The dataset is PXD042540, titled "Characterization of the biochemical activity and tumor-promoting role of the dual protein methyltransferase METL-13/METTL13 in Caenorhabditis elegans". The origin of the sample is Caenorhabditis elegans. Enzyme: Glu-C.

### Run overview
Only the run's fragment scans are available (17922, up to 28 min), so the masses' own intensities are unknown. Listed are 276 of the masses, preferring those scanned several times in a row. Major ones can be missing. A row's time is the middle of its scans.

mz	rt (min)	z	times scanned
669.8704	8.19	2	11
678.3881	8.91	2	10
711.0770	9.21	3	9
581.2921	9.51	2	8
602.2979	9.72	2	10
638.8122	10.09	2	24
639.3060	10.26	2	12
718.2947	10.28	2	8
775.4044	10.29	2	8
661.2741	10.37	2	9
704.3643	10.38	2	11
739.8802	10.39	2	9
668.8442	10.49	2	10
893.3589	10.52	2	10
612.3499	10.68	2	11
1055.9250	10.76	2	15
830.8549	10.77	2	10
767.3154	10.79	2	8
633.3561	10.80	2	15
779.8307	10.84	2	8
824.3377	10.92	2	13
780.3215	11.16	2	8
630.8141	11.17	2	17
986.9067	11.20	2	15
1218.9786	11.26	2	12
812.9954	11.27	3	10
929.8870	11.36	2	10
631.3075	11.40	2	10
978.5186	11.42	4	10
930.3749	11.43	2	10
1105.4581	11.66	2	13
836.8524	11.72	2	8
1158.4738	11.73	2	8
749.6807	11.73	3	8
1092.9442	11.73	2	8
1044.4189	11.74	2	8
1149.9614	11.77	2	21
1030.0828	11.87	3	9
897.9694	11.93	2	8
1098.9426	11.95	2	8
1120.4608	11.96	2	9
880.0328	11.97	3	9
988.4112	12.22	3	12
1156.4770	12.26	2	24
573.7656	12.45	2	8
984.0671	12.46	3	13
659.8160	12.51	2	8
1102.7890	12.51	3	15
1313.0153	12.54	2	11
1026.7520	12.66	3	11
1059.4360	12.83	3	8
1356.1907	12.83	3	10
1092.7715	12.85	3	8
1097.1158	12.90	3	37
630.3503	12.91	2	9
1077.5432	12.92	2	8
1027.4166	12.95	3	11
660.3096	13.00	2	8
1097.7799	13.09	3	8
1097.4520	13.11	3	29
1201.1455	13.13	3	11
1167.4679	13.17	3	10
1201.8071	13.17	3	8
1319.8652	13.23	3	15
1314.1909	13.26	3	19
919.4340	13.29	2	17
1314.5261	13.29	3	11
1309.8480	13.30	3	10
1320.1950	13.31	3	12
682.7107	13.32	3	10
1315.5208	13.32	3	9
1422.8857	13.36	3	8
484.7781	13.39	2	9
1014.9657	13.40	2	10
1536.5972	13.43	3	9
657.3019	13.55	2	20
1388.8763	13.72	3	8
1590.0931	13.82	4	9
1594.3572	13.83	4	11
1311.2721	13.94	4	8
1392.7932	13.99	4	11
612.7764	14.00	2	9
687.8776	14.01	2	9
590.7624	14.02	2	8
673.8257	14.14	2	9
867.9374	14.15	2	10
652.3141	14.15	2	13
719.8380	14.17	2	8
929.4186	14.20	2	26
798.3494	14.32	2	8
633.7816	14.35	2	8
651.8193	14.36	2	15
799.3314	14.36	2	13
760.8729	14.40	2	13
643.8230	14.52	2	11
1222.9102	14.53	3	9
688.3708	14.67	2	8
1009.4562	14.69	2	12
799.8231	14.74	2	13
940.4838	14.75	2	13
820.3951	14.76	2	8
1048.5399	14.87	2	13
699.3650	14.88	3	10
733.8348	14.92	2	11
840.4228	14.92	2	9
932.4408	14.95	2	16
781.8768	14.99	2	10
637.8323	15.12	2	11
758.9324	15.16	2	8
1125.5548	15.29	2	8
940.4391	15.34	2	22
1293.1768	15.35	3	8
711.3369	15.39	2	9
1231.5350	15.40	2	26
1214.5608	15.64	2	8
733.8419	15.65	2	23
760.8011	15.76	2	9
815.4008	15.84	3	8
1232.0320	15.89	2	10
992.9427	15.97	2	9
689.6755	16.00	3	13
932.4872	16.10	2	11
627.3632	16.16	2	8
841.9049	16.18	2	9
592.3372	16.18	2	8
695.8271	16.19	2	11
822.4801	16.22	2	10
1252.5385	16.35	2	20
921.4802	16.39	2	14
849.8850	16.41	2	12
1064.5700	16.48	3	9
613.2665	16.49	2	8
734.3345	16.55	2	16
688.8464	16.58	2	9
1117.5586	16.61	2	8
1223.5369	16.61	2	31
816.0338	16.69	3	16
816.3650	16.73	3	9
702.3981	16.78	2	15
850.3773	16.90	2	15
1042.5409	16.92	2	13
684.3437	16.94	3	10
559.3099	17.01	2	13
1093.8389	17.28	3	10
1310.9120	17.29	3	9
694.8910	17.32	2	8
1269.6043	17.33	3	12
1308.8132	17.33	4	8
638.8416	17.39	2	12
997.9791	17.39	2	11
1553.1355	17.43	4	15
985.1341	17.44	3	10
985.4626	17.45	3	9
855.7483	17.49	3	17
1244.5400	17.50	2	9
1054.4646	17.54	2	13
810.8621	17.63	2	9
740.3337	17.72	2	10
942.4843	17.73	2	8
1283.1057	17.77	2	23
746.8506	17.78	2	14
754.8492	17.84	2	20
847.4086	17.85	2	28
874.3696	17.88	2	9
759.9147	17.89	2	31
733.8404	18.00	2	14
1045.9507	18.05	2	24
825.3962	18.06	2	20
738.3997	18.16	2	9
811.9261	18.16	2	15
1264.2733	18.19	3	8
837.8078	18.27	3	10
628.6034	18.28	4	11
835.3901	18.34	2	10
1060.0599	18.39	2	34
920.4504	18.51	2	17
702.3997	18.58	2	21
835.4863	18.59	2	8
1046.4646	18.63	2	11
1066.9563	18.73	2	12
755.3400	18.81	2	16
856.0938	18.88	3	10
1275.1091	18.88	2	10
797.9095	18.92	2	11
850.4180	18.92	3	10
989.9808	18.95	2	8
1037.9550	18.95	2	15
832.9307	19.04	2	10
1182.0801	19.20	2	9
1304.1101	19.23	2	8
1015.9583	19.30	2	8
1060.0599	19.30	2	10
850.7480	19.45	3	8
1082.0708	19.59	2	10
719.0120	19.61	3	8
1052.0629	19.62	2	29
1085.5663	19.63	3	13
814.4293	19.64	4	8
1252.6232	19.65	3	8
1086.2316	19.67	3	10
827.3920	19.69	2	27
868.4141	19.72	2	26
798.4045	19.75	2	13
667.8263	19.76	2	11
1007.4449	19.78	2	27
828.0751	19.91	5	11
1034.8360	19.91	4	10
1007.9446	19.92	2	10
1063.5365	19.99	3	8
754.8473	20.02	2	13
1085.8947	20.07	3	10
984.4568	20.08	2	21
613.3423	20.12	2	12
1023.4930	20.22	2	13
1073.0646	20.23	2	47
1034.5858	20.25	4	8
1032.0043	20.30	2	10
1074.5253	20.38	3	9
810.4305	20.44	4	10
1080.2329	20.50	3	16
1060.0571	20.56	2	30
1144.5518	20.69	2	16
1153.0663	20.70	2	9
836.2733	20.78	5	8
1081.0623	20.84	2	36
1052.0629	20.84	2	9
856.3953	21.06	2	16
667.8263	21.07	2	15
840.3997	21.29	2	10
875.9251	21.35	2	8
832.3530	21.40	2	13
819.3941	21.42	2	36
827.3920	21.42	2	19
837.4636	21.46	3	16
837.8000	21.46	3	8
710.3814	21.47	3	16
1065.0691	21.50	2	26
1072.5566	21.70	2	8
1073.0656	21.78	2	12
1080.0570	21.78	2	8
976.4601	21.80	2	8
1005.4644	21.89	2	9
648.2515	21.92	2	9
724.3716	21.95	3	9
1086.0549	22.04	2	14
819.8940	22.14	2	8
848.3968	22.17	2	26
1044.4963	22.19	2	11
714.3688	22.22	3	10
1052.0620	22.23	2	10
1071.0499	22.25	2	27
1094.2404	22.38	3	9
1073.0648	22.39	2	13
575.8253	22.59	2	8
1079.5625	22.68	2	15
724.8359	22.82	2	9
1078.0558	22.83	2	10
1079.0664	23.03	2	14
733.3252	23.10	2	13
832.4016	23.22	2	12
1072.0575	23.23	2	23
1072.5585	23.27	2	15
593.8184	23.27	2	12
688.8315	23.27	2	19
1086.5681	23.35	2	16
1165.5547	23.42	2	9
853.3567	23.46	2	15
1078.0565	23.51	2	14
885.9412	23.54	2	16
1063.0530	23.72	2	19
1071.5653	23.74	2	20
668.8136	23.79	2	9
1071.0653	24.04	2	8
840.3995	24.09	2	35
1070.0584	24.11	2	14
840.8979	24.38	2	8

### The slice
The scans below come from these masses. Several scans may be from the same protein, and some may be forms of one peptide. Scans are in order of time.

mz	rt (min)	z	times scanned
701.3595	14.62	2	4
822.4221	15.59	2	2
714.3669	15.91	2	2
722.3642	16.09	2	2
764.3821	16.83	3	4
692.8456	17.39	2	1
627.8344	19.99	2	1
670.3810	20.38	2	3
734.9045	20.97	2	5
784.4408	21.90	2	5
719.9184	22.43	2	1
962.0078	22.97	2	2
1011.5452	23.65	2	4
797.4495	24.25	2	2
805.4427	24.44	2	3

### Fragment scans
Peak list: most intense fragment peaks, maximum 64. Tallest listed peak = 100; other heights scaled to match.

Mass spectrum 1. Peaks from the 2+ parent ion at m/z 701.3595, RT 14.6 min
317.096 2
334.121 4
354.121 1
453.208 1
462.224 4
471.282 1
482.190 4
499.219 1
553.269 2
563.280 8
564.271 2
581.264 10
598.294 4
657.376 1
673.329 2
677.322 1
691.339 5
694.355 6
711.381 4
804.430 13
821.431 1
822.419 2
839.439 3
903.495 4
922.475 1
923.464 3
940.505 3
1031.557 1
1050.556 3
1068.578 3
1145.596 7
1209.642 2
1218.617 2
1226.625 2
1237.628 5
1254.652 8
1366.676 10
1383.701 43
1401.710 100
Fragment assignments:
y4 563.280
y5 +Q 691.339
y6 +L 804.430
y7 +V 903.495
y8 +Q 1031.557
y9 +N 1145.596
b4 499.219
b5 +V 598.294
b6 +L 711.381
b7 +Q 839.439
b9 +TK 1068.578
b10 +W 1254.652
y5-H2O 673.329
b4-NH3 482.190
b5-NH3 581.264
b6-NH3 694.355
b7-H2O 821.431
b7-NH3 822.419
b8-H2O 922.475
b8-NH3 923.464
b9-H2O 1050.556
b10-NH3 1237.628
precursor 1401.710
Call: QQNQVLQTKWE
How sure: 99%
From: Keratin, type II cytoskeletal 1 (KRT1, P04264, Homo sapiens) (or a close relative), a common contaminant

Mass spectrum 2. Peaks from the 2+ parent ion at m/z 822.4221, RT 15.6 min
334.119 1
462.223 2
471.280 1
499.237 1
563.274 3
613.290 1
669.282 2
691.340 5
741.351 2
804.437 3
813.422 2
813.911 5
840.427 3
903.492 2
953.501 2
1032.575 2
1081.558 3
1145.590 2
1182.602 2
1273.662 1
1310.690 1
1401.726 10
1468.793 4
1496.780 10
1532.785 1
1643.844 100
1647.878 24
Relative to scan 1, this peptide measures about 242.13 Da heavier. The peaks in common include that scan's y4, y5, y6, y7 and y9. Shifted by that mass: that scan's b4 to 741.351 (b6 here), b5 to 840.427 (b7 here), b6 to 953.501 (b8 here), b7 to 1081.558 (b9 here), b9 to 1310.690 (b11 here).
Fragment assignments:
y4 563.274
y5 +Q 691.340
y6 +L 804.437
y7 +V 903.492
y9 +NQ 1145.590
y10 +Q 1273.662
y11 +Q 1401.726
b5 613.290
b6 +Q 741.351
b7 +V 840.427
b8 +L 953.501
b9 +Q 1081.558
b10 +T 1182.602
b11 +K 1310.690
b12 +W 1496.780
a12 1468.793
precursor-H2O²⁺ 813.422
precursor-NH3²⁺ 813.911
Call: LEQQNQVLQTKWE
How sure: 99%
From: Keratin, type II cytoskeletal 1 (KRT1, P04264, Homo sapiens) (or a close relative), a common contaminant

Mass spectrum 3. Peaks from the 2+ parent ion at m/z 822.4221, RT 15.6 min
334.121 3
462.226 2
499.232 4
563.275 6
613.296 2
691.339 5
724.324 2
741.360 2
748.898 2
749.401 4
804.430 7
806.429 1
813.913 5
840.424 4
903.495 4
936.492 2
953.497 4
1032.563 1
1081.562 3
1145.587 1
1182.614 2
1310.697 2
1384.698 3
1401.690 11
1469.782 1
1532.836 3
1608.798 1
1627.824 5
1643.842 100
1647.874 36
Same precursor as scan 2 and at about the same time. Recurring here: that scan's b9, b10, b11, y4, y5, y6, y7 and y9.
Fragment assignments:
y3 +KWE 462.226
y4 +T 563.275
y5 +Q 691.339
y6 +L 804.430
y7 +V 903.495
y9 +NQ 1145.587
y11 +QQ 1401.690
b5 613.296
b6 +Q 741.360
b7 +V 840.424
b8 +L 953.497
b9 +Q 1081.562
b10 +T 1182.614
b11 +K 1310.697
b12²⁺ +W 748.898
y11-NH3 1384.698
b6-NH3 724.324
b8-NH3 936.492
precursor-NH3²⁺ 813.913
precursor 1643.842
b12²⁺ iso1 749.401
Call: LEQQNQVLQTKWE
How sure: 99%
From: Keratin, type II cytoskeletal 1 (KRT1, P04264, Homo sapiens) (or a close relative), a common contaminant

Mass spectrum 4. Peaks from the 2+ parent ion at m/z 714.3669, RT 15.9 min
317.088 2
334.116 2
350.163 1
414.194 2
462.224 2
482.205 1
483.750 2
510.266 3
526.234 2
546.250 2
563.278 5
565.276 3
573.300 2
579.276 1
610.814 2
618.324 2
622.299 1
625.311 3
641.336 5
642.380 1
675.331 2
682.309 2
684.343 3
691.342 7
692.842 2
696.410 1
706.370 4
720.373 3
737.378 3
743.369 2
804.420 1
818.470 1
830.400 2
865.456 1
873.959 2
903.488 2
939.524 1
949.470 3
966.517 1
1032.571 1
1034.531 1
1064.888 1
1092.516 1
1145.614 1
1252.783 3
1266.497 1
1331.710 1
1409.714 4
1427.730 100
Fragment assignments:
y4 563.278
y5 +Q 691.342
y6 +L 804.420
y7 +V 903.488
y9 +NQ 1145.614
y9²⁺ 573.300
b7 865.456
b8 +T 966.517
y4-NH3 546.250
b6-NH3 720.373
b8-NH3 949.470
precursor 1427.730
Call: [Delta:H(2)C(2)]-QQNQVLQTKWE
How sure: 40%
From: Keratin, type II cytoskeletal 1 (KRT1, P04264, Homo sapiens) (or a close relative), a common contaminant, if the peptide is right

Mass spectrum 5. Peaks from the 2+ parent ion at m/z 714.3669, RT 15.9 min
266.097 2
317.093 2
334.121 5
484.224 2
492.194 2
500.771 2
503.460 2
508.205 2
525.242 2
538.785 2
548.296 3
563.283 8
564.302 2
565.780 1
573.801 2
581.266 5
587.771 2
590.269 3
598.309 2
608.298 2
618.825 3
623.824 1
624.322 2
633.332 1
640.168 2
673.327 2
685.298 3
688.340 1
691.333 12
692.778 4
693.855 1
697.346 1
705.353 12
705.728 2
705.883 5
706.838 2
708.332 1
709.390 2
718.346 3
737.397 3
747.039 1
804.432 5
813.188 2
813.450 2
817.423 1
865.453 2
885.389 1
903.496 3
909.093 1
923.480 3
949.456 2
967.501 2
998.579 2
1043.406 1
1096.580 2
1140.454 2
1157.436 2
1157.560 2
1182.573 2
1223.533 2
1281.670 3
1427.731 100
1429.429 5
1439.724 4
Fragment assignments:
y4 563.283
y6 +LQ 804.432
y7 +V 903.496
b4 525.242
b6 +VL 737.397
b7 +Q 865.453
y5-H2O 673.327
y9-H2O²⁺ 564.302
precursor 1427.731
Call: [Delta:H(2)C(2)]-QQNQVLQTKWE
How sure: 40%
From: Keratin, type II cytoskeletal 1 (KRT1, P04264, Homo sapiens) (or a close relative), a common contaminant, if the peptide is right

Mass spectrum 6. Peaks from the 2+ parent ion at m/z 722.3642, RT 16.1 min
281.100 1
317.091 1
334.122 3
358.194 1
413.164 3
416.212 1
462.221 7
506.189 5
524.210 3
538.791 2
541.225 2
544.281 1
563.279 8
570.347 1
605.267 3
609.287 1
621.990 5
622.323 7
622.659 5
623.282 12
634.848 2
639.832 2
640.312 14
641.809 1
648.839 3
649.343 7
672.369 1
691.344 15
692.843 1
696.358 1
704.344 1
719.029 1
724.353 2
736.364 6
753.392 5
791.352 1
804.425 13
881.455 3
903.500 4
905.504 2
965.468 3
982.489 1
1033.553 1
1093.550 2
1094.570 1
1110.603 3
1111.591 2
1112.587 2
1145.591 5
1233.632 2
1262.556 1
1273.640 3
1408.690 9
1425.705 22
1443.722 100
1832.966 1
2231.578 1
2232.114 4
Relative to scan 1, this peptide measures about 42.01 Da heavier. Shared peaks include scan 1's y4, y5, y6, y7 and y9. Shifted by that mass: scan 1's b5 to 640.312, b6 to 753.392, b7 to 881.455, b9 to 1110.603.
Fragment assignments:
y4 563.279
y5 +Q 691.344
y6 +L 804.425
y7 +V 903.500
y9 +NQ 1145.591
y10 +Q 1273.640
b5 640.312
b6 +L 753.392
b7 +Q 881.455
b8 +T 982.489
b9 +K 1110.603
b10²⁺ +W 648.839
b4-NH3 524.210
b5-NH3 623.282
b6-NH3 736.364
b8-NH3 965.468
b9-NH3 1093.550
b10-H2O²⁺ 639.832
precursor 1443.722
Call: [Acetyl]-QQNQVLQTKWE
How sure: 80%
From: Keratin, type II cytoskeletal 1 (KRT1, P04264, Homo sapiens) (or a close relative), a common contaminant, if the peptide is right

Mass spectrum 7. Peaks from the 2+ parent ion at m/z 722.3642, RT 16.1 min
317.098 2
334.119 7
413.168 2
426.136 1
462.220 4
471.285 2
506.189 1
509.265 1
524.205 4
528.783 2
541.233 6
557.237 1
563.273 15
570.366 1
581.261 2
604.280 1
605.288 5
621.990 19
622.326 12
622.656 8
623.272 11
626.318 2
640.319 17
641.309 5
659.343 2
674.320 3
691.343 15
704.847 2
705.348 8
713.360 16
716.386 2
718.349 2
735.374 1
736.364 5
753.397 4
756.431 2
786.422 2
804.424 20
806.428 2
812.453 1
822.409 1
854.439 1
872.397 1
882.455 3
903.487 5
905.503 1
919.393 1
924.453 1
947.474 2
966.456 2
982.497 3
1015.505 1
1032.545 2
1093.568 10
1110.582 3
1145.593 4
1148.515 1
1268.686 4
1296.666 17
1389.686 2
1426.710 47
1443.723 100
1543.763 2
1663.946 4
Against scan 1, this peptide measures about 42.01 Da heavier. Shared peaks include scan 1's y4, y5, y6, y7 and y9. Moved by the same mass: that scan's b4 to 541.233, b6 to 753.397, b9 to 1110.582, b10 to 1296.666.
Fragment assignments:
y4 563.273
y5 +Q 691.343
y6 +L 804.424
y7 +V 903.487
y9 +NQ 1145.593
b4 541.233
b6 +VL 753.397
b8 +QT 982.497
b9 +K 1110.582
b10 +W 1296.666
y5-NH3 674.320
y6-H2O 786.422
b4-NH3 524.205
b5-NH3 623.272
b6-H2O 735.374
b6-NH3 736.364
b9-NH3 1093.568
b10-NH3²⁺ 640.319
precursor-H2O²⁺ 713.360
precursor 1443.723
Call: [Acetyl]-QQNQVLQTKWE
How sure: 80%
From: Keratin, type II cytoskeletal 1 (KRT1, P04264, Homo sapiens) (or a close relative), a common contaminant, if the peptide is right

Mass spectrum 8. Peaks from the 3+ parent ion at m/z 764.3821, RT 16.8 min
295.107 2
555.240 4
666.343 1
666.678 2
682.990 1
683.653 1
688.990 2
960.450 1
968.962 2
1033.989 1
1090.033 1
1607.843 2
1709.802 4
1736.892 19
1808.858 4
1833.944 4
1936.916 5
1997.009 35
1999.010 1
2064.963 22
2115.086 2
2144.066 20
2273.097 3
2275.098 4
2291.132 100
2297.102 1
Fragment assignments:
y4 555.240
y14 1709.802
y15 +V 1808.858
y16 +Q 1936.916
y16²⁺ 968.962
y17 +Q 2064.963
y17³⁺ 688.990
b14 1607.843
b15 +E 1736.892
b16 +P 1833.944
b17 +Y 1997.009
b18 +F 2144.066
y16-NH3²⁺ 960.450
precursor 2291.132
Call: LLQQVDTSTRTHNLEPYFE
How sure: 99%
From: Keratin, type II cytoskeletal 1 (KRT1, P04264, Homo sapiens) (or a close relative), a common contaminant

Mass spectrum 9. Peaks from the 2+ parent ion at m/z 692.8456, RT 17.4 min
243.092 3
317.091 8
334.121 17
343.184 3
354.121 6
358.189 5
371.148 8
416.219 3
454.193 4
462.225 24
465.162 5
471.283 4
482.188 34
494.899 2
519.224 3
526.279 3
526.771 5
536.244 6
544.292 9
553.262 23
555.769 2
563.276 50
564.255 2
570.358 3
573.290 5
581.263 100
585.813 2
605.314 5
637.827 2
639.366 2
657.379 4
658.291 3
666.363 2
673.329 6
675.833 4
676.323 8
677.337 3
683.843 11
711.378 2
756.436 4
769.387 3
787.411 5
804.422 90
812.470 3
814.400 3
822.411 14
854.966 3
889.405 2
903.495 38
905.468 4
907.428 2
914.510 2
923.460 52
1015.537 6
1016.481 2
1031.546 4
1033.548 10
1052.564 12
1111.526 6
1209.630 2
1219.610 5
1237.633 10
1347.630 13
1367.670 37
Relative to scan 1, this peptide measures about 17.03 Da lighter. Recurring here: that scan's y4, y6, y7 and y8. Shifted by that mass: that scan's b5 to 581.263, b7 to 822.411, b10 to 1237.633.
Fragment assignments:
y4 563.276
y6 +LQ 804.422
y7 +V 903.495
y8 +Q 1031.546
y9²⁺ +N 573.290
b5 581.263
b7 +LQ 822.411
b8 +T 923.460
b9²⁺ +K 526.279
b10 +W 1237.633
y5-H2O 673.329
y6-NH3 787.411
b6-NH3 677.337
b9-H2O 1033.548
b10-H2O 1219.610
a10 1209.630
precursor-H2O²⁺ 683.843
Call: [Gln->pyro-Glu]-QQNQVLQTKWE
How sure: 99%
From: Keratin, type II cytoskeletal 1 (KRT1, P04264, Homo sapiens) (or a close relative), a common contaminant

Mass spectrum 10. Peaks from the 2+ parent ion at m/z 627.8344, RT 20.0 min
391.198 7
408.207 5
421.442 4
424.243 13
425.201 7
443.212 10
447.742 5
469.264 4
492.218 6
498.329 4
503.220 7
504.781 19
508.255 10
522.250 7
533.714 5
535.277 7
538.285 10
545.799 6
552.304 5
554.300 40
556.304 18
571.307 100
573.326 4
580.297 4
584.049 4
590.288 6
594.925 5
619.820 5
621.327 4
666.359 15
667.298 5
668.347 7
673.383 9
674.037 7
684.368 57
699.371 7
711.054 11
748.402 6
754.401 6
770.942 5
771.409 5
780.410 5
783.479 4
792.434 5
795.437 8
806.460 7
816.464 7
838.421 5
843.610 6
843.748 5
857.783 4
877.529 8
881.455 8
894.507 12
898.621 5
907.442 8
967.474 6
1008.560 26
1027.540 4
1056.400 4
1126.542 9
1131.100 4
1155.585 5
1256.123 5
Fragment assignments:
y5 571.307
y6 +Q 699.371
b5 556.304
b6 +Q 684.368
b8 +PL 894.507
b9 +N 1008.560
y7-NH3 795.437
b6-H2O 666.359
Call: NQSLLQPLNVE
How sure: 85%
From: Keratin, type II cytoskeletal 1 (KRT1, P04264, Homo sapiens) (or a close relative), a common contaminant

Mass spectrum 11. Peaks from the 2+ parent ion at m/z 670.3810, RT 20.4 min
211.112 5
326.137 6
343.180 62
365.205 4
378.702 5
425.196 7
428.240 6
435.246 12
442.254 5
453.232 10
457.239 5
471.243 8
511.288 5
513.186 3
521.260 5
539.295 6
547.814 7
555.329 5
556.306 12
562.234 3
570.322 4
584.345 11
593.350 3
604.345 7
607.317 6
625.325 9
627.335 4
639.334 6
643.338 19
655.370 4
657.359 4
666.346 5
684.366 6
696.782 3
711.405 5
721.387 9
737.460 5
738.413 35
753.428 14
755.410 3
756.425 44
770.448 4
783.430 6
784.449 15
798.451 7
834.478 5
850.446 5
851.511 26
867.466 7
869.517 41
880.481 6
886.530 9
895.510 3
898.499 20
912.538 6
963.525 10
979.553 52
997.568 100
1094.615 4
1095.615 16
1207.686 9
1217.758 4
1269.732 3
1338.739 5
Fragment assignments:
y5 584.345
y7 +SL 784.449
b5 556.306
b6 +S 643.338
b7 +L 756.425
b8 +L 869.517
b9 +Q 997.568
b10 +P 1094.615
b11 +L 1207.686
b6-H2O 625.325
b7-H2O 738.413
b8-H2O 851.511
b9-H2O 979.553
TINQ internal 457.239
Call: VTINQSLLQPLN
How sure: 99%
From: Keratin, type II cytoskeletal 1 (KRT1, P04264, Homo sapiens) (or a close relative), a common contaminant

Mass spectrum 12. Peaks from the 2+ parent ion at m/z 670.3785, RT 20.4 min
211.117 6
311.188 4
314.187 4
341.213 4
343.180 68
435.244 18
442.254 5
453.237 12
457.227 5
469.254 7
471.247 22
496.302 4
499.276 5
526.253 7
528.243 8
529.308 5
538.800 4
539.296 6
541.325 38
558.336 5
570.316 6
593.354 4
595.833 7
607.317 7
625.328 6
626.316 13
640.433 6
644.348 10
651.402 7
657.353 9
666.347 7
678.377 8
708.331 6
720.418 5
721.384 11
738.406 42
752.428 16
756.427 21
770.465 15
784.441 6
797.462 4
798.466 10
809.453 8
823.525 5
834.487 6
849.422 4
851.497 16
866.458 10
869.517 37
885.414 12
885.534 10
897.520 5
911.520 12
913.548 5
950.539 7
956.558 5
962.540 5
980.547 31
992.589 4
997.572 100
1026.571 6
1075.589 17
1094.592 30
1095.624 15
The same precursor as scan 11 and at about the same time. Shared peaks include that scan's b7, b8, b9 and y7.
Fragment assignments:
y4 471.247
y7 +SLL 784.441
y9 +NQ 1026.571
b7 756.427
b8 +L 869.517
b9 +Q 997.572
b6-H2O 625.328
b6-NH3 626.316
b7-H2O 738.406
b8-H2O 851.497
b9-NH3 980.547
Call: VTINQSLLQPLN
How sure: 85%
From: Keratin, type II cytoskeletal 1 (KRT1, P04264, Homo sapiens) (or a close relative), a common contaminant

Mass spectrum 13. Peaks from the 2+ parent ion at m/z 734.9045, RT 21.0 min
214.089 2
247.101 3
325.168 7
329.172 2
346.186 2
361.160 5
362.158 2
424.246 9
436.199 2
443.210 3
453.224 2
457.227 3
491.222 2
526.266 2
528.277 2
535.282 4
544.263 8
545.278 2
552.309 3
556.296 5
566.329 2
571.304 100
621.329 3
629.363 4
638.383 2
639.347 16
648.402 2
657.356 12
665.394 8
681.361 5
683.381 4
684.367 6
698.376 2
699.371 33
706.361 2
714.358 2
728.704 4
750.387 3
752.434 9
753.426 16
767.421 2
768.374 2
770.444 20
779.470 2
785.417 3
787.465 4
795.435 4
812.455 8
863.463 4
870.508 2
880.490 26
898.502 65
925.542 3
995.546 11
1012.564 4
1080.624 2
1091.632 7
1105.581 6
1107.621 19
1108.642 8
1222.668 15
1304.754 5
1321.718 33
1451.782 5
Against scan 10, this peptide measures about 214.14 Da heavier. Shared peaks include that scan's y5 and y6. Shifted by that mass: that scan's b5 to 770.444 (b7 here), b6 to 898.502 (b8 here), b8 to 1108.642 (b10 here).
Fragment assignments:
y5 571.304
y6 +Q 699.371
y7 +L 812.455
y8 +L 925.542
y9 +S 1012.564
b5 544.263
b6 +L 657.356
b7 +L 770.444
b8 +Q 898.502
b9 +P 995.546
b10 +L 1108.642
b11 +N 1222.668
y4-NH3 457.227
y6-H2O 681.361
y7-NH3 795.435
b5-H2O 526.266
b6-H2O 639.347
b7-H2O 752.434
b7-NH3 753.426
b8-H2O 880.490
a6 629.363
a8 870.508
Call: TINQSLLQPLNVE
How sure: 99%
From: Keratin, type II cytoskeletal 1 (KRT1, P04264, Homo sapiens) (or a close relative), a common contaminant

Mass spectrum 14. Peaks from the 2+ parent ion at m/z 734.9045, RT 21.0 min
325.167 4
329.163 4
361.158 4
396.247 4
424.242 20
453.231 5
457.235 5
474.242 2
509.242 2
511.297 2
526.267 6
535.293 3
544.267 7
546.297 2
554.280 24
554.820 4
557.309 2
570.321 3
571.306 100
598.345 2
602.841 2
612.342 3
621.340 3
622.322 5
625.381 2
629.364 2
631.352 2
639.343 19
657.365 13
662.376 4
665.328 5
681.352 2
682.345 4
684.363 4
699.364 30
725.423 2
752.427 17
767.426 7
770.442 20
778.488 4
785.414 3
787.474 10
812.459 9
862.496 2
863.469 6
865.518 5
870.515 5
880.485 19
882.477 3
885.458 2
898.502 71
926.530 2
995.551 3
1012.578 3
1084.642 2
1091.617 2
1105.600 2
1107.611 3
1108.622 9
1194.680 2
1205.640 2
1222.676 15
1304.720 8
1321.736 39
Same precursor as scan 13 and at about the same time. Shared peaks include that scan's b8, b9, b10, b11, y5, y6, y7 and y9.
Fragment assignments:
y5 571.306
y6 +Q 699.364
y7 +L 812.459
y9 +SL 1012.578
b4 457.235
b5 +S 544.267
b6 +L 657.365
b7 +L 770.442
b8 +Q 898.502
b9 +P 995.551
b10 +L 1108.622
b11 +N 1222.676
b12 +V 1321.736
y5-NH3 554.280
y6-H2O 681.352
y6-NH3 682.345
b5-H2O 526.267
b6-H2O 639.343
b7-H2O 752.427
b8-H2O 880.485
b10-NH3 1091.617
b11-NH3 1205.640
b12-NH3 1304.720
a6 629.364
a11 1194.680
Call: TINQSLLQPLNVE
How sure: 99%
From: Keratin, type II cytoskeletal 1 (KRT1, P04264, Homo sapiens) (or a close relative), a common contaminant

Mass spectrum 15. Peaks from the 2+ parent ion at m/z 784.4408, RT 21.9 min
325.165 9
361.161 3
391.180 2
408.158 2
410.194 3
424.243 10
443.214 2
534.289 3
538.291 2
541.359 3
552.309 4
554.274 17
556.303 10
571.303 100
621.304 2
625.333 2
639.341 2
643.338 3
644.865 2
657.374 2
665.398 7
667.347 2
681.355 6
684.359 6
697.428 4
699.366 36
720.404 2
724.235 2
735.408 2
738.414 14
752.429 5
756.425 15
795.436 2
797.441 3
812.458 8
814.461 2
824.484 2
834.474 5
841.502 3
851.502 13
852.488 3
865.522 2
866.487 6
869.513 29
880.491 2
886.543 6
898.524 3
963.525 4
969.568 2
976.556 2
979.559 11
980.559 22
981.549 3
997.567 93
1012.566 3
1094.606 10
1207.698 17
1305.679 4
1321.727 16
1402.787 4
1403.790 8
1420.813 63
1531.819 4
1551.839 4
Compared with scan 13, this peptide measures about 99.07 Da heavier. Recurring here: that scan's y5, y6, y7 and y9. Moved by the same mass: scan 13's b5 to 643.338 (b6 here), b6 to 756.425 (b7 here), b7 to 869.513 (b8 here), b8 to 997.567 (b9 here), b9 to 1094.606 (b10 here).
Fragment assignments:
y5 571.303
y6 +Q 699.366
y7 +L 812.458
y9 +SL 1012.566
b5 556.303
b6 +S 643.338
b7 +L 756.425
b8 +L 869.513
b9 +Q 997.567
b10 +P 1094.606
b11 +L 1207.698
b12 +N 1321.727
b13 +V 1420.813
y5-NH3 554.274
y6-H2O 681.355
y7-NH3 795.436
b5-H2O 538.291
b6-H2O 625.333
b7-H2O 738.414
b8-H2O 851.502
b8-NH3 852.488
b9-H2O 979.559
b9-NH3 980.559
b13-H2O 1402.787
b13-NH3 1403.790
a9 969.568
Call: VTINQSLLQPLNVE
How sure: 99%
From: Keratin, type II cytoskeletal 1 (KRT1, P04264, Homo sapiens) (or a close relative), a common contaminant

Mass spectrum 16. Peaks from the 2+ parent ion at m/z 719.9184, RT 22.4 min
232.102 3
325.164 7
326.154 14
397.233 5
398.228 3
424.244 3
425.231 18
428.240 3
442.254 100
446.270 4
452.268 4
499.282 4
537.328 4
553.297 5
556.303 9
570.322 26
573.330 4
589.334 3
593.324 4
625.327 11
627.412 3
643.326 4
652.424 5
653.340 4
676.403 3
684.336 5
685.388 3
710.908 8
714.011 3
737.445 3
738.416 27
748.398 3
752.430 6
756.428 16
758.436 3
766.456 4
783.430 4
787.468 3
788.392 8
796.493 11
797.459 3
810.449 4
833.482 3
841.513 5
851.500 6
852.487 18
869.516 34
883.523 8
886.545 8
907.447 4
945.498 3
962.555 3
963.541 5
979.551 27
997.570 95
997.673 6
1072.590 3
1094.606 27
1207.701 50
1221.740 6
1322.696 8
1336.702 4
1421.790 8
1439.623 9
Relative to scan 11, this peptide measures about 99.07 Da heavier. Shared peaks include scan 11's b5, b7, b8, b9, b10 and b11. Moved by the same mass: that scan's y7 to 883.523 (y8 here).
Fragment assignments:
y5 570.322
y7 +LL 796.493
y8 +S 883.523
b5 556.303
b7 +SL 756.428
b8 +L 869.516
b9 +Q 997.570
b10 +P 1094.606
b11 +L 1207.701
y4-NH3 425.231
y5-NH3 553.297
b6-H2O 625.327
b7-H2O 738.416
b8-H2O 851.500
b8-NH3 852.487
b9-H2O 979.551
a8 841.513
precursor-H2O²⁺ 710.908
Call: VTINQSLLQPLNV
How sure: 99%
From: Keratin, type II cytoskeletal 1 (KRT1, P04264, Homo sapiens) (or a close relative), a common contaminant

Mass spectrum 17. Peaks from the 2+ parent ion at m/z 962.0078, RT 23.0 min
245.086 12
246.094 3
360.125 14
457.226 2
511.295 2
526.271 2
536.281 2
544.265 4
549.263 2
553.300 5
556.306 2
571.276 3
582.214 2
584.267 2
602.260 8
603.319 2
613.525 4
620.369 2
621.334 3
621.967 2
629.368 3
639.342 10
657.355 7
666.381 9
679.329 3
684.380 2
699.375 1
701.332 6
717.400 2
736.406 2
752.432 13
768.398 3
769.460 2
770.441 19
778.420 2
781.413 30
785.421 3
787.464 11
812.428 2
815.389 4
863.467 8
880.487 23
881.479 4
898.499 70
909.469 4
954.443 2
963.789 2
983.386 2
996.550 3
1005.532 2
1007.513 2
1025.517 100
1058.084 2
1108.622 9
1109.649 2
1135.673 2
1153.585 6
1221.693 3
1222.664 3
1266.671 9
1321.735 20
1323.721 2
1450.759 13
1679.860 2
Relative to scan 13, this peptide measures about 454.21 Da heavier. The peaks in common include that scan's b5, b6, b7, b8, b10 and b11. Moved by the same mass: that scan's y5 to 1025.517 (y9 here), y6 to 1153.585 (y10 here), y7 to 1266.671 (y11 here).
Fragment assignments:
y5 602.260
y6 +V 701.332
y7 +N 815.389
y9 +PL 1025.517
y10 +Q 1153.585
y11 +L 1266.671
b5 544.265
b6 +L 657.355
b7 +L 770.441
b8 +Q 898.499
b10 +PL 1108.622
b11 +N 1222.664
b12 +V 1321.735
y5-H2O 584.267
y9-H2O 1007.513
b5-H2O 526.271
b6-H2O 639.342
b7-H2O 752.432
b8-H2O 880.487
b8-NH3 881.479
VEID internal 457.226
PLNVE internal 553.300
PLNVEI internal 666.381
Call: TINQSLLQPLNVEIDPE
How sure: 90%
From: Keratin, type II cytoskeletal 1 (KRT1, P04264, Homo sapiens) (or a close relative), a common contaminant

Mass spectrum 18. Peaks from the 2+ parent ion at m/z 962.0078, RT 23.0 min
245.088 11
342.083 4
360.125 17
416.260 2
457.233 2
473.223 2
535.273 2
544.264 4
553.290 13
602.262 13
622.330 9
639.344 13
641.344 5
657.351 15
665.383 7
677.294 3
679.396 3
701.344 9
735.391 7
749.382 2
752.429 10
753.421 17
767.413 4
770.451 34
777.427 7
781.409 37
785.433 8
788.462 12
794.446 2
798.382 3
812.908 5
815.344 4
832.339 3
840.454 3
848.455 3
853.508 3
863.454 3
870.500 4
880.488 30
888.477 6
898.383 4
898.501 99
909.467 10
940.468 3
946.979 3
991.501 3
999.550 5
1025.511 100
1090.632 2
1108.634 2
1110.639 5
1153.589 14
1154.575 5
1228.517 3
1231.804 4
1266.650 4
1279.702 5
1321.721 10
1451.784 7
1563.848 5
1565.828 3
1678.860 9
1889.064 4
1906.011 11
Same precursor as scan 17 and at about the same time. The peaks in common include scan 17's b7, b8, b10, y5, y6, y9, y10 and y11.
Fragment assignments:
y4 473.223
y5 +E 602.262
y6 +V 701.344
y9 +PLN 1025.511
y10 +Q 1153.589
y11 +L 1266.650
b4 457.233
b5 +S 544.264
b6 +L 657.351
b7 +L 770.451
b8 +Q 898.501
b10 +PL 1108.634
b14 1563.848
b6-H2O 639.344
b7-H2O 752.429
b7-NH3 753.421
b8-H2O 880.488
b10-H2O 1090.632
a8 870.500
Call: TINQSLLQPLNVEIDPE
How sure: 99%
From: Keratin, type II cytoskeletal 1 (KRT1, P04264, Homo sapiens) (or a close relative), a common contaminant

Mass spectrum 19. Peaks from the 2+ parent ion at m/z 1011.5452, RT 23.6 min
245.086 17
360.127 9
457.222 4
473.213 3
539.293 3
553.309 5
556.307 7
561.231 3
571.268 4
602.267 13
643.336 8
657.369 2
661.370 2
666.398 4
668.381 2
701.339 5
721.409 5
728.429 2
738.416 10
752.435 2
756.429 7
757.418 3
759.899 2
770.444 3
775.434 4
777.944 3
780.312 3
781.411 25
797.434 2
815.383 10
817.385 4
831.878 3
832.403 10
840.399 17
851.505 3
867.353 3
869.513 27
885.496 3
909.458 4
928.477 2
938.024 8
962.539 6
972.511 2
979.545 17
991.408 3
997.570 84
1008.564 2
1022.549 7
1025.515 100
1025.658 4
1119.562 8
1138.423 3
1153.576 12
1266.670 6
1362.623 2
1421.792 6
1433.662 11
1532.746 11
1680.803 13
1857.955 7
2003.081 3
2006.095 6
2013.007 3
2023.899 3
Relative to scan 17, this peptide measures about 99.07 Da heavier. Shared peaks include scan 17's y5, y6, y7, y9, y10 and y11. Moved by the same mass: scan 17's b5 to 643.336 (b6 here), b6 to 756.429 (b7 here), b7 to 869.513 (b8 here), b8 to 997.570 (b9 here).
Fragment assignments:
y5 602.267
y6 +V 701.339
y7 +N 815.383
y8 +L 928.477
y9 +P 1025.515
y10 +Q 1153.576
y11 +L 1266.670
b5 556.307
b6 +S 643.336
b7 +L 756.429
b8 +L 869.513
b9 +Q 997.570
b5-NH3 539.293
b7-H2O 738.416
b8-H2O 851.505
b9-H2O 979.545
a7 728.429
Call: VTINQSLLQPLNVEIDPE
How sure: 99%
From: Keratin, type II cytoskeletal 1 (KRT1, P04264, Homo sapiens) (or a close relative), a common contaminant

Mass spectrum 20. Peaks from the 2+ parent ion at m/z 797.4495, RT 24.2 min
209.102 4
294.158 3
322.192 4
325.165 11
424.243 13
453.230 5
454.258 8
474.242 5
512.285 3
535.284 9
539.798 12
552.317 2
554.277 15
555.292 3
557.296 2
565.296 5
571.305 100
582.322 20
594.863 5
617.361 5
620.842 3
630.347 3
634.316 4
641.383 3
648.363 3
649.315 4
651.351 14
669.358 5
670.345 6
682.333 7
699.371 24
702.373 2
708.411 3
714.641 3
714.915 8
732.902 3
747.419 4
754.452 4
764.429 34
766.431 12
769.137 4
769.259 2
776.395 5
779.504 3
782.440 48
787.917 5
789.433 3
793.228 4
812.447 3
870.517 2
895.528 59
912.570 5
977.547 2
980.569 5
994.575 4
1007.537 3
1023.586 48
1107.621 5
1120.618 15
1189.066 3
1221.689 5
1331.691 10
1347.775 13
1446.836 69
Relative to scan 15, this peptide measures about 26.02 Da heavier. The peaks in common include scan 15's y5, y6 and y7. Moved by the same mass: scan 15's b5 to 582.322, b6 to 669.358, b7 to 782.440, b8 to 895.528, b9 to 1023.586.
Fragment assignments:
y5 571.305
y6 +Q 699.371
y7 +L 812.447
b4 454.258
b5 +Q 582.322
b6 +S 669.358
b7 +L 782.440
b8 +L 895.528
b9 +Q 1023.586
b10 +P 1120.618
b12 +LN 1347.775
b13 +V 1446.836
y5-NH3 554.277
y6-NH3 682.333
y9-H2O 994.575
b5-NH3 565.296
b6-H2O 651.351
b7-H2O 764.429
Call: [Delta:H(2)C(2)]-VTINQSLLQPLNVE
How sure: 85%
From: Keratin, type II cytoskeletal 1 (KRT1, P04264, Homo sapiens) (or a close relative), a common contaminant

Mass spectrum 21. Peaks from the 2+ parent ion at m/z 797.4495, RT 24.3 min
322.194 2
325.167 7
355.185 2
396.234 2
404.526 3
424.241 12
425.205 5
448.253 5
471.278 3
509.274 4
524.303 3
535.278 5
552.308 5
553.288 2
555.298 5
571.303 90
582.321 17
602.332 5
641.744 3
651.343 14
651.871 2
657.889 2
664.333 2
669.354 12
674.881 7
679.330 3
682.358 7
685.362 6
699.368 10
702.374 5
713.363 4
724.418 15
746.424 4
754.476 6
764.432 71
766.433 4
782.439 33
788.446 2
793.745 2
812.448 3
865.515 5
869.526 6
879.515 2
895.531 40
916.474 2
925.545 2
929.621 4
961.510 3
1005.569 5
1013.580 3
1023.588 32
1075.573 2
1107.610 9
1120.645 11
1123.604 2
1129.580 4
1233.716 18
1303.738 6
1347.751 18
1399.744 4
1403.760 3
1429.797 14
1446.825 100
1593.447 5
Same precursor as scan 20 and at about the same time. The peaks in common include that scan's b7, b8, b9, b12, b13, y5, y6 and y7.
Fragment assignments:
y5 571.303
y6 +Q 699.368
y7 +L 812.448
y8 +L 925.545
b5 582.321
b6 +S 669.354
b7 +L 782.439
b8 +L 895.531
b9 +Q 1023.588
b10 +P 1120.645
b11 +L 1233.716
b12 +N 1347.751
b13 +V 1446.825
y5-H2O 553.288
y10-NH3 1123.604
b6-H2O 651.343
b7-H2O 764.432
b9-H2O 1005.569
b13-NH3 1429.797
precursor-H2O²⁺ 788.446
Call: [Delta:H(2)C(2)]-VTINQSLLQPLNVE
How sure: 85%
From: Keratin, type II cytoskeletal 1 (KRT1, P04264, Homo sapiens) (or a close relative), a common contaminant

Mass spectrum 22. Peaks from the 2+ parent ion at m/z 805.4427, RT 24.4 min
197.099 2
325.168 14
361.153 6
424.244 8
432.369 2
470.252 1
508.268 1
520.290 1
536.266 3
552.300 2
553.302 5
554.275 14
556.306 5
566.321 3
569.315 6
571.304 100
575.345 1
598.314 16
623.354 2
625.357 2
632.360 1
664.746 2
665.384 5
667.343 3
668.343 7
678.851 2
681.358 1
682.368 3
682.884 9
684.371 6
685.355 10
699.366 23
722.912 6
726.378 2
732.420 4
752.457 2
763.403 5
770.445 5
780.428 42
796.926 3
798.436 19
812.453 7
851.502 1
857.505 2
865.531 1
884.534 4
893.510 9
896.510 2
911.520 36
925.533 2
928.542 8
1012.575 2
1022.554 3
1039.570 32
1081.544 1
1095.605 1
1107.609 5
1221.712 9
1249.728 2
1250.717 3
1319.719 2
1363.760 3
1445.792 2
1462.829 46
Compared with scan 15, this peptide measures about 42.00 Da heavier. Shared peaks include scan 15's y5, y6, y7 and y9. Moved by the same mass: scan 15's b5 to 598.314, b6 to 685.355, b7 to 798.436, b8 to 911.520, b9 to 1039.570.
Fragment assignments:
y5 571.304
y6 +Q 699.366
y7 +L 812.453
y8 +L 925.533
y9 +S 1012.575
b4 470.252
b5 +Q 598.314
b6 +S 685.355
b7 +L 798.436
b8 +L 911.520
b9 +Q 1039.570
b11 +PL 1249.728
b12 +N 1363.760
b13 +V 1462.829
y5-H2O 553.302
y5-NH3 554.275
y6-H2O 681.358
b6-H2O 667.343
b7-H2O 780.428
b8-H2O 893.510
b9-NH3 1022.554
b13-NH3 1445.792
a7 770.445
precursor-NH3²⁺ 796.926
Call: [Acetyl]-VTINQSLLQPLNVE
How sure: 70%
From: Keratin, type II cytoskeletal 1 (KRT1, P04264, Homo sapiens) (or a close relative), a common contaminant, if the peptide is right

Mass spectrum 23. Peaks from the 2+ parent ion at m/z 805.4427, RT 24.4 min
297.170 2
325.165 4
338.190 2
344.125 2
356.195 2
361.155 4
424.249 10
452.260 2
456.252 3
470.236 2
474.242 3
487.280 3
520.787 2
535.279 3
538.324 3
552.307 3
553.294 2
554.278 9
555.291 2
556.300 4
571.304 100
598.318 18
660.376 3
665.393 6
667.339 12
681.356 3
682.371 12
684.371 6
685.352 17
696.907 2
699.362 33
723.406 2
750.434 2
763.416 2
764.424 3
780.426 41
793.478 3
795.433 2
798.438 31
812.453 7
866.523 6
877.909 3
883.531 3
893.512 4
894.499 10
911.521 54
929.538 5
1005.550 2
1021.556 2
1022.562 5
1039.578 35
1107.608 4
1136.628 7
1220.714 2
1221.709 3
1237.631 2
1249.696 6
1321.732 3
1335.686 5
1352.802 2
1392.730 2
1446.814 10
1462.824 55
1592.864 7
Compared with scan 15, this peptide measures about 42.00 Da heavier. The peaks in common include scan 15's y5, y6 and y7. Moved by the same mass: scan 15's b5 to 598.318, b6 to 685.352, b7 to 798.438, b8 to 911.521, b9 to 1039.578.
Fragment assignments:
y5 571.304
y6 +Q 699.362
y7 +L 812.453
b5 598.318
b6 +S 685.352
b7 +L 798.438
b8 +L 911.521
b9 +Q 1039.578
b10 +P 1136.628
b11 +L 1249.696
b13 +NV 1462.824
y4-H2O 456.252
y5-H2O 553.294
y5-NH3 554.278
y6-H2O 681.356
y7-NH3 795.433
y11-NH3 1237.631
b6-H2O 667.339
b7-H2O 780.426
b8-H2O 893.512
b8-NH3 894.499
b9-H2O 1021.556
b9-NH3 1022.562
INQ internal 356.195
Call: [Acetyl]-VTINQSLLQPLNVE
How sure: 75%
From: Keratin, type II cytoskeletal 1 (KRT1, P04264, Homo sapiens) (or a close relative), a common contaminant, if the peptide is right

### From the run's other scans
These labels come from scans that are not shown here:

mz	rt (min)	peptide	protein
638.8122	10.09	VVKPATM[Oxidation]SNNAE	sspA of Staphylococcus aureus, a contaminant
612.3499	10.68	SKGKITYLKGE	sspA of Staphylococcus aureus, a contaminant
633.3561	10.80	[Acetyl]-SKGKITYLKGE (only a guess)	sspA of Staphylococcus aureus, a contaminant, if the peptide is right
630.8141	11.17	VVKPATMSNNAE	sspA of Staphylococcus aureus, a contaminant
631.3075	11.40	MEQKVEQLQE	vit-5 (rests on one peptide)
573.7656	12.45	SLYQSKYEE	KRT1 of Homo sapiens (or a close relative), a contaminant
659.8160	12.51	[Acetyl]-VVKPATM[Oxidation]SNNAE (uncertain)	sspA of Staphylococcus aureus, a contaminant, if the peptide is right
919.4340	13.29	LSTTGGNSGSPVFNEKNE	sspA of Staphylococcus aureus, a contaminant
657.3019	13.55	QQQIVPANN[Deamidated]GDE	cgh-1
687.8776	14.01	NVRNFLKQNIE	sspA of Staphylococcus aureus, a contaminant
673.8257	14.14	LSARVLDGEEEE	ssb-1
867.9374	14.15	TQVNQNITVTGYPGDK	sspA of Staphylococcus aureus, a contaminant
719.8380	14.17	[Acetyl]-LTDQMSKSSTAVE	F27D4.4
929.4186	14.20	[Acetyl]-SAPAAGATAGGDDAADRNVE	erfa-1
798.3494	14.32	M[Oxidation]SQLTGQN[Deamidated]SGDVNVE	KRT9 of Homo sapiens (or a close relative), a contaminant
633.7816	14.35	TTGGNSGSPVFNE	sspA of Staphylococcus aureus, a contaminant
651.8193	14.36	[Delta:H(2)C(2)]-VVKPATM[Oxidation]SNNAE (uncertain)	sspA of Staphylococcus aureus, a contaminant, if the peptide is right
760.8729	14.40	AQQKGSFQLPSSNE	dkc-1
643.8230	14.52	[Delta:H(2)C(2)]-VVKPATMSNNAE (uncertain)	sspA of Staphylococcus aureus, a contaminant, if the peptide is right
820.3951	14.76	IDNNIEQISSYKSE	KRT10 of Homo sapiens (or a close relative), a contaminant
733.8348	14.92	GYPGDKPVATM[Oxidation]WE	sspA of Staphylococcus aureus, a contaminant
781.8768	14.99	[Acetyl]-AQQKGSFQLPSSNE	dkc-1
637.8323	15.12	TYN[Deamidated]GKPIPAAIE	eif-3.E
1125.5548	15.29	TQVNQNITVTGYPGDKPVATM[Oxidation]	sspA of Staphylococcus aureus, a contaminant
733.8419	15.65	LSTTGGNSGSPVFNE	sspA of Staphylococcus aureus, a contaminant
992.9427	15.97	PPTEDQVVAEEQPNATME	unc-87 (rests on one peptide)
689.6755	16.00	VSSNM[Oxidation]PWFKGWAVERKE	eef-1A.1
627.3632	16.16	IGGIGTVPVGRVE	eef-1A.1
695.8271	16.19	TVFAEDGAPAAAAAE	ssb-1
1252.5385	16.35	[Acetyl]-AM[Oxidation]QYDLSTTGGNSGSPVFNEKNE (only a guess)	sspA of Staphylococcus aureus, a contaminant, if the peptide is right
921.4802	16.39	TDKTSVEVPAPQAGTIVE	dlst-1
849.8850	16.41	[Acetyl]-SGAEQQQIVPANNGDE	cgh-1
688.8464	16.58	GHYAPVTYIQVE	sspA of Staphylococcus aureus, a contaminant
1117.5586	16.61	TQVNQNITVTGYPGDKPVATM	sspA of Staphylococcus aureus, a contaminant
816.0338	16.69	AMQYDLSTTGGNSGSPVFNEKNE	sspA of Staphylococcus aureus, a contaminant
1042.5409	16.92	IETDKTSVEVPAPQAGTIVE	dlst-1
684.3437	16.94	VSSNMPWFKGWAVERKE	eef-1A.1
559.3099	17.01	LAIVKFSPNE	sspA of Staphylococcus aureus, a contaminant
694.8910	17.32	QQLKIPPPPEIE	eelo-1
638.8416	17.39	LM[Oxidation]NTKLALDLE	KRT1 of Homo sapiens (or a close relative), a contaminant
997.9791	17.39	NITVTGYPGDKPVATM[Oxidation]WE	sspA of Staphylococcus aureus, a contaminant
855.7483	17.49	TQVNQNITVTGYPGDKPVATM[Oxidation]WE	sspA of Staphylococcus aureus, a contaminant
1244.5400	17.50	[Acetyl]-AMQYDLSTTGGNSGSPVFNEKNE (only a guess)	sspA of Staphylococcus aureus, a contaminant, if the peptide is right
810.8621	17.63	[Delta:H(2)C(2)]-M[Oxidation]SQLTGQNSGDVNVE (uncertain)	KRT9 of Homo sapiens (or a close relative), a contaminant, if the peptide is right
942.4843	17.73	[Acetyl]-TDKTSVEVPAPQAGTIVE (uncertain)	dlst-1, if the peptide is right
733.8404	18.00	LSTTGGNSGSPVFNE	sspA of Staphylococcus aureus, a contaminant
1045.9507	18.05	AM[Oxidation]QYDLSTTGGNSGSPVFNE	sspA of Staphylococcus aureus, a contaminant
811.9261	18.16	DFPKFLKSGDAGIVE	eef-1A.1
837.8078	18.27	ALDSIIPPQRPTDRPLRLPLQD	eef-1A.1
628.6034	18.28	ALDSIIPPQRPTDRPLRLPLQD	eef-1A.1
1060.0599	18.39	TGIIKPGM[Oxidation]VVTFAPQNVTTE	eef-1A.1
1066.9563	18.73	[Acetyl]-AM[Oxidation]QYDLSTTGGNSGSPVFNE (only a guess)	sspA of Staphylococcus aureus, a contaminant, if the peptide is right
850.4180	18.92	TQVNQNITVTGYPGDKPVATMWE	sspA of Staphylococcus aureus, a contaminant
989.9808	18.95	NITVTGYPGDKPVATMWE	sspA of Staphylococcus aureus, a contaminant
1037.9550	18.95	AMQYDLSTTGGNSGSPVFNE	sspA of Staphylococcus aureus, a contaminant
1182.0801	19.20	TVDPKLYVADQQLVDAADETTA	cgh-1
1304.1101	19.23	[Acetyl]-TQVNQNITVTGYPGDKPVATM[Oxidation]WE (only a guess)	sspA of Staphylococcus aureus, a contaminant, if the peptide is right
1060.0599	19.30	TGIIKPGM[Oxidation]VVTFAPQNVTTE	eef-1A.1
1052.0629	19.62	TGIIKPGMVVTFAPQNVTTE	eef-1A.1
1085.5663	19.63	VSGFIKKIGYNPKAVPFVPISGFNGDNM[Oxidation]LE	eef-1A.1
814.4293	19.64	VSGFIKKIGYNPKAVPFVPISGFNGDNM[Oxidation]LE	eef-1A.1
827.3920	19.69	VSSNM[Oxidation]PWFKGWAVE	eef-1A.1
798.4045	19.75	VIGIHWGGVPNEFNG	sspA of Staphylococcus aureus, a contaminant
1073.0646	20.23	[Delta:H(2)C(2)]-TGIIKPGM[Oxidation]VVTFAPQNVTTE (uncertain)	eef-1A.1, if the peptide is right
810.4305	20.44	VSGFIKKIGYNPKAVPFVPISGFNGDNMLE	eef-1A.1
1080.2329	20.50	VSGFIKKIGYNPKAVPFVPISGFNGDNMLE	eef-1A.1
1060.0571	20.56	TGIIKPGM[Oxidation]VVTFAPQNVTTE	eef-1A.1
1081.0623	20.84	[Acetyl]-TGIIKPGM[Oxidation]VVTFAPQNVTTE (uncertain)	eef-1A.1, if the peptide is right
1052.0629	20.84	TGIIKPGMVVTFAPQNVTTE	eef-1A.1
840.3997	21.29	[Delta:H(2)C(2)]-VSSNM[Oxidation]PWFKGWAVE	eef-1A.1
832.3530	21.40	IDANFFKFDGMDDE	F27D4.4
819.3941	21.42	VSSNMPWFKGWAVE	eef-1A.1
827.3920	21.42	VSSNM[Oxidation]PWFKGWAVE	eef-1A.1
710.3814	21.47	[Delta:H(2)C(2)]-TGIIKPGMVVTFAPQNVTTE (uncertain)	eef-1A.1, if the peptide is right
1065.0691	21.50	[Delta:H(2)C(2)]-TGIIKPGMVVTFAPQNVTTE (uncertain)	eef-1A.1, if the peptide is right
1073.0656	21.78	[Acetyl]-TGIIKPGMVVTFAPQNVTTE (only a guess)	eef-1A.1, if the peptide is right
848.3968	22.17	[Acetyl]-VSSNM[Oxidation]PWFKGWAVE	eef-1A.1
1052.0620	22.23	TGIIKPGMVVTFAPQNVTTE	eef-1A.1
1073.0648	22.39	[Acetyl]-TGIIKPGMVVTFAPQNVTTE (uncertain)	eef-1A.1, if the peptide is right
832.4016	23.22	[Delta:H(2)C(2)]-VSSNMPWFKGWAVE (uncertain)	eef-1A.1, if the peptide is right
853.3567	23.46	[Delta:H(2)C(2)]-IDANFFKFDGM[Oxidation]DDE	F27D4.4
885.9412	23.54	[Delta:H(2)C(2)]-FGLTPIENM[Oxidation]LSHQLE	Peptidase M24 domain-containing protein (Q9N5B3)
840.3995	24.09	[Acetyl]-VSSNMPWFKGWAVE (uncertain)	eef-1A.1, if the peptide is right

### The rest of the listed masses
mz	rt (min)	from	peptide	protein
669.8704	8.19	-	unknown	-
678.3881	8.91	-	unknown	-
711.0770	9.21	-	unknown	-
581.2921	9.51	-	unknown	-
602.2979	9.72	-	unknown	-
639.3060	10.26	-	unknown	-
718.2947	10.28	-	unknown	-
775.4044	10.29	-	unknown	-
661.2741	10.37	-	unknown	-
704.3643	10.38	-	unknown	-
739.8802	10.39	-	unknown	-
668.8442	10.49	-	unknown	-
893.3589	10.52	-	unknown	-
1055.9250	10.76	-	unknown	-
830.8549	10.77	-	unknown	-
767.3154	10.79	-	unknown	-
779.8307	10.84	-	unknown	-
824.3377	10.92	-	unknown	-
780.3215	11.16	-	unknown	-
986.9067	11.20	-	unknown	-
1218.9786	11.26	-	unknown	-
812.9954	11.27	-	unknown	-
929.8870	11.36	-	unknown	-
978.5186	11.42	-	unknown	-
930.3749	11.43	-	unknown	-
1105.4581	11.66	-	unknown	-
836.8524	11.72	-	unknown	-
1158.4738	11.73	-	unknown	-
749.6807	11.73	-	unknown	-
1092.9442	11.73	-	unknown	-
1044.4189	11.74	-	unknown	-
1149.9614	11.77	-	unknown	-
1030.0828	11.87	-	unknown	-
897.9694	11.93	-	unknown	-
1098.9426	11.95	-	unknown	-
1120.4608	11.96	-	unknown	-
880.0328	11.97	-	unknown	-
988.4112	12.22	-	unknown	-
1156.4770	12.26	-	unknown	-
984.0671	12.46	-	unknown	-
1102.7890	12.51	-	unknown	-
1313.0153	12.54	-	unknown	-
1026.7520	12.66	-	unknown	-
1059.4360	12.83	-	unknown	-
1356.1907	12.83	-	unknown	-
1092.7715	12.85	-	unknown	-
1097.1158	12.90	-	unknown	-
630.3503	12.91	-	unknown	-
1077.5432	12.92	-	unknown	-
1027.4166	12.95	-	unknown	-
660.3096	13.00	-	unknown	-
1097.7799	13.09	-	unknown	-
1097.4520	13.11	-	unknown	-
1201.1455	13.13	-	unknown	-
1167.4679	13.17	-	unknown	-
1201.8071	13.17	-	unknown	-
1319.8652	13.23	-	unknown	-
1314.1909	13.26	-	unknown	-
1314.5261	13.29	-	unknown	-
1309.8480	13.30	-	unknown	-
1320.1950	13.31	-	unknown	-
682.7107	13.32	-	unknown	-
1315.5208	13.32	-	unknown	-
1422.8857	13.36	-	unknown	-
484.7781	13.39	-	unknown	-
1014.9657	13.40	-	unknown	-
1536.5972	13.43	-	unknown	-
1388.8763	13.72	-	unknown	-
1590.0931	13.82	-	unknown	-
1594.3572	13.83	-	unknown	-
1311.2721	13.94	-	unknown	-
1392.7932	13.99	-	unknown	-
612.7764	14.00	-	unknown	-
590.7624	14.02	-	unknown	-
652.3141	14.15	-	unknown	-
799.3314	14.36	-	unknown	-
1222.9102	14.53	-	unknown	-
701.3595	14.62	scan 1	QQNQVLQTKWE	KRT1 of Homo sapiens (or a close relative), a contaminant
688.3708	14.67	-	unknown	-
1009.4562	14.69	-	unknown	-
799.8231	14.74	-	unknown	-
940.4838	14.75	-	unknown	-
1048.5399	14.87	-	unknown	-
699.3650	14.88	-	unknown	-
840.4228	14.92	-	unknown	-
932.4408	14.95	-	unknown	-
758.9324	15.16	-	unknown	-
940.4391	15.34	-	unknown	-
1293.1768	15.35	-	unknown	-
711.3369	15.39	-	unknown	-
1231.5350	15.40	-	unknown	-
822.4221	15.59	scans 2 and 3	LEQQNQVLQTKWE	KRT1 of Homo sapiens (or a close relative), a contaminant
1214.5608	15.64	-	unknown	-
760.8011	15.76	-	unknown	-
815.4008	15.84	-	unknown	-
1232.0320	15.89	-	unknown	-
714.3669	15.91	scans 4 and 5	[Delta:H(2)C(2)]-QQNQVLQTKWE (only a guess)	KRT1 of Homo sapiens (or a close relative), a contaminant, if the peptide is right
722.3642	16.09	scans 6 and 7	[Acetyl]-QQNQVLQTKWE (uncertain)	KRT1 of Homo sapiens (or a close relative), a contaminant, if the peptide is right
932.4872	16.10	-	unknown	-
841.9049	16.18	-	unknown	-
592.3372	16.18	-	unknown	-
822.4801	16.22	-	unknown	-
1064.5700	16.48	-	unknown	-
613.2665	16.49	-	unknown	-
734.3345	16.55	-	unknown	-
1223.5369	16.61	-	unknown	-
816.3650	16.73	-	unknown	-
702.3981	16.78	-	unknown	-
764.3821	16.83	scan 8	LLQQVDTSTRTHNLEPYFE	KRT1 of Homo sapiens (or a close relative), a contaminant
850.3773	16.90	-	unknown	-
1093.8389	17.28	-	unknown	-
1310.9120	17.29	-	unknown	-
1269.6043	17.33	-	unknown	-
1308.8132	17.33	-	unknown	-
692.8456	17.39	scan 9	[Gln->pyro-Glu]-QQNQVLQTKWE	KRT1 of Homo sapiens (or a close relative), a contaminant
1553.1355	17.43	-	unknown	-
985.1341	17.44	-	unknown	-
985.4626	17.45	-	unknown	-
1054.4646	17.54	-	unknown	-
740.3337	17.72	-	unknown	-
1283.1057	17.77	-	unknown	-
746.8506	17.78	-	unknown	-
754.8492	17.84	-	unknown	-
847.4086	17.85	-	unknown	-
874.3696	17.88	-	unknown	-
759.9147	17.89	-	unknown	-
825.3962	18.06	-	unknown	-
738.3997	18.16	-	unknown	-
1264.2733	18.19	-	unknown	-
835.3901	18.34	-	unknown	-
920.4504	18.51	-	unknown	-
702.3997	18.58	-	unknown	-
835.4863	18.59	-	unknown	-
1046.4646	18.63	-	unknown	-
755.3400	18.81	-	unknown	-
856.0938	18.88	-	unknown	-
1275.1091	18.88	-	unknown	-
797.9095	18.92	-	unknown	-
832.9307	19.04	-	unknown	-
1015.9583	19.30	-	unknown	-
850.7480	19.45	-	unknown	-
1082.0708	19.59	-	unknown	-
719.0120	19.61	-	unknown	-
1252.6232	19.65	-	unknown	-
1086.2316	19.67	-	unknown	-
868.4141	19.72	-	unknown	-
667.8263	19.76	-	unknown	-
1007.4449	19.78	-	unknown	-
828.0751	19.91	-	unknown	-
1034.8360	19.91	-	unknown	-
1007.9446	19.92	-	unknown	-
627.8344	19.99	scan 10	NQSLLQPLNVE	KRT1 of Homo sapiens (or a close relative), a contaminant
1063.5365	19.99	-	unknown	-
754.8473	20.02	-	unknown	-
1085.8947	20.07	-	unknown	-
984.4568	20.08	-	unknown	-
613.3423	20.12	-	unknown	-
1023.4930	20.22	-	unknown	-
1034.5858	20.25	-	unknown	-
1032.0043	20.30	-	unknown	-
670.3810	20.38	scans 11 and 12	VTINQSLLQPLN	KRT1 of Homo sapiens (or a close relative), a contaminant
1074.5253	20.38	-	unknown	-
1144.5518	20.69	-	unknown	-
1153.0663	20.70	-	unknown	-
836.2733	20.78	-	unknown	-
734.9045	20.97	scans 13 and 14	TINQSLLQPLNVE	KRT1 of Homo sapiens (or a close relative), a contaminant
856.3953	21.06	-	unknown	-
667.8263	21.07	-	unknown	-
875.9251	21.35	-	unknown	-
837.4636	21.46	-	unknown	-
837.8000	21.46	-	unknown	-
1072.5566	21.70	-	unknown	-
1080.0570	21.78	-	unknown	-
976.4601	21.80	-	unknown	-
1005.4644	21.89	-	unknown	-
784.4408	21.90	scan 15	VTINQSLLQPLNVE	KRT1 of Homo sapiens (or a close relative), a contaminant
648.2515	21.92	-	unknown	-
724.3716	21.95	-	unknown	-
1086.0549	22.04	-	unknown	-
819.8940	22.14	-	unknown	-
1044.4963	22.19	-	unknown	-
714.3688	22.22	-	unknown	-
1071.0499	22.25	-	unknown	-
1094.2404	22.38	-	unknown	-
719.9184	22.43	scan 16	VTINQSLLQPLNV	KRT1 of Homo sapiens (or a close relative), a contaminant
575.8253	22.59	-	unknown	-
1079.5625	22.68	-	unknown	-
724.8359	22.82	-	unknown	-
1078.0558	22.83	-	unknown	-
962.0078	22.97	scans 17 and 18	TINQSLLQPLNVEIDPE	KRT1 of Homo sapiens (or a close relative), a contaminant
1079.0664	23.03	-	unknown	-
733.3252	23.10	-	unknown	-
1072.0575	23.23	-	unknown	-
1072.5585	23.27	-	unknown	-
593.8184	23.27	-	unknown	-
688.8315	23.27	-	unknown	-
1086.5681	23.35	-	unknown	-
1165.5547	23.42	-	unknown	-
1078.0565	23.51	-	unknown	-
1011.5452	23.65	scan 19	VTINQSLLQPLNVEIDPE	KRT1 of Homo sapiens (or a close relative), a contaminant
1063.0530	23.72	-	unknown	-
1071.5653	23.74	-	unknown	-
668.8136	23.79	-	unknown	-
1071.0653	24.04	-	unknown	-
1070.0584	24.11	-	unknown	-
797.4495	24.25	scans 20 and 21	[Delta:H(2)C(2)]-VTINQSLLQPLNVE	KRT1 of Homo sapiens (or a close relative), a contaminant
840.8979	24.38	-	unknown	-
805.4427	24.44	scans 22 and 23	[Acetyl]-VTINQSLLQPLNVE (uncertain)	KRT1 of Homo sapiens (or a close relative), a contaminant, if the peptide is right

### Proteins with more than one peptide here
- Scans 1, 2, 3, 8, 9, 10, 11, 12, 13, 14, 15, 16, 17, 18, 19, 20 and 21: 10 peptides of Keratin, type II cytoskeletal 1 (KRT1, P04264, Homo sapiens), a common contaminant. These scans cover residues 155-172 and 201-232 of its 644 residues. Scans 4, 5, 6, 7, 22 and 23 may belong here too.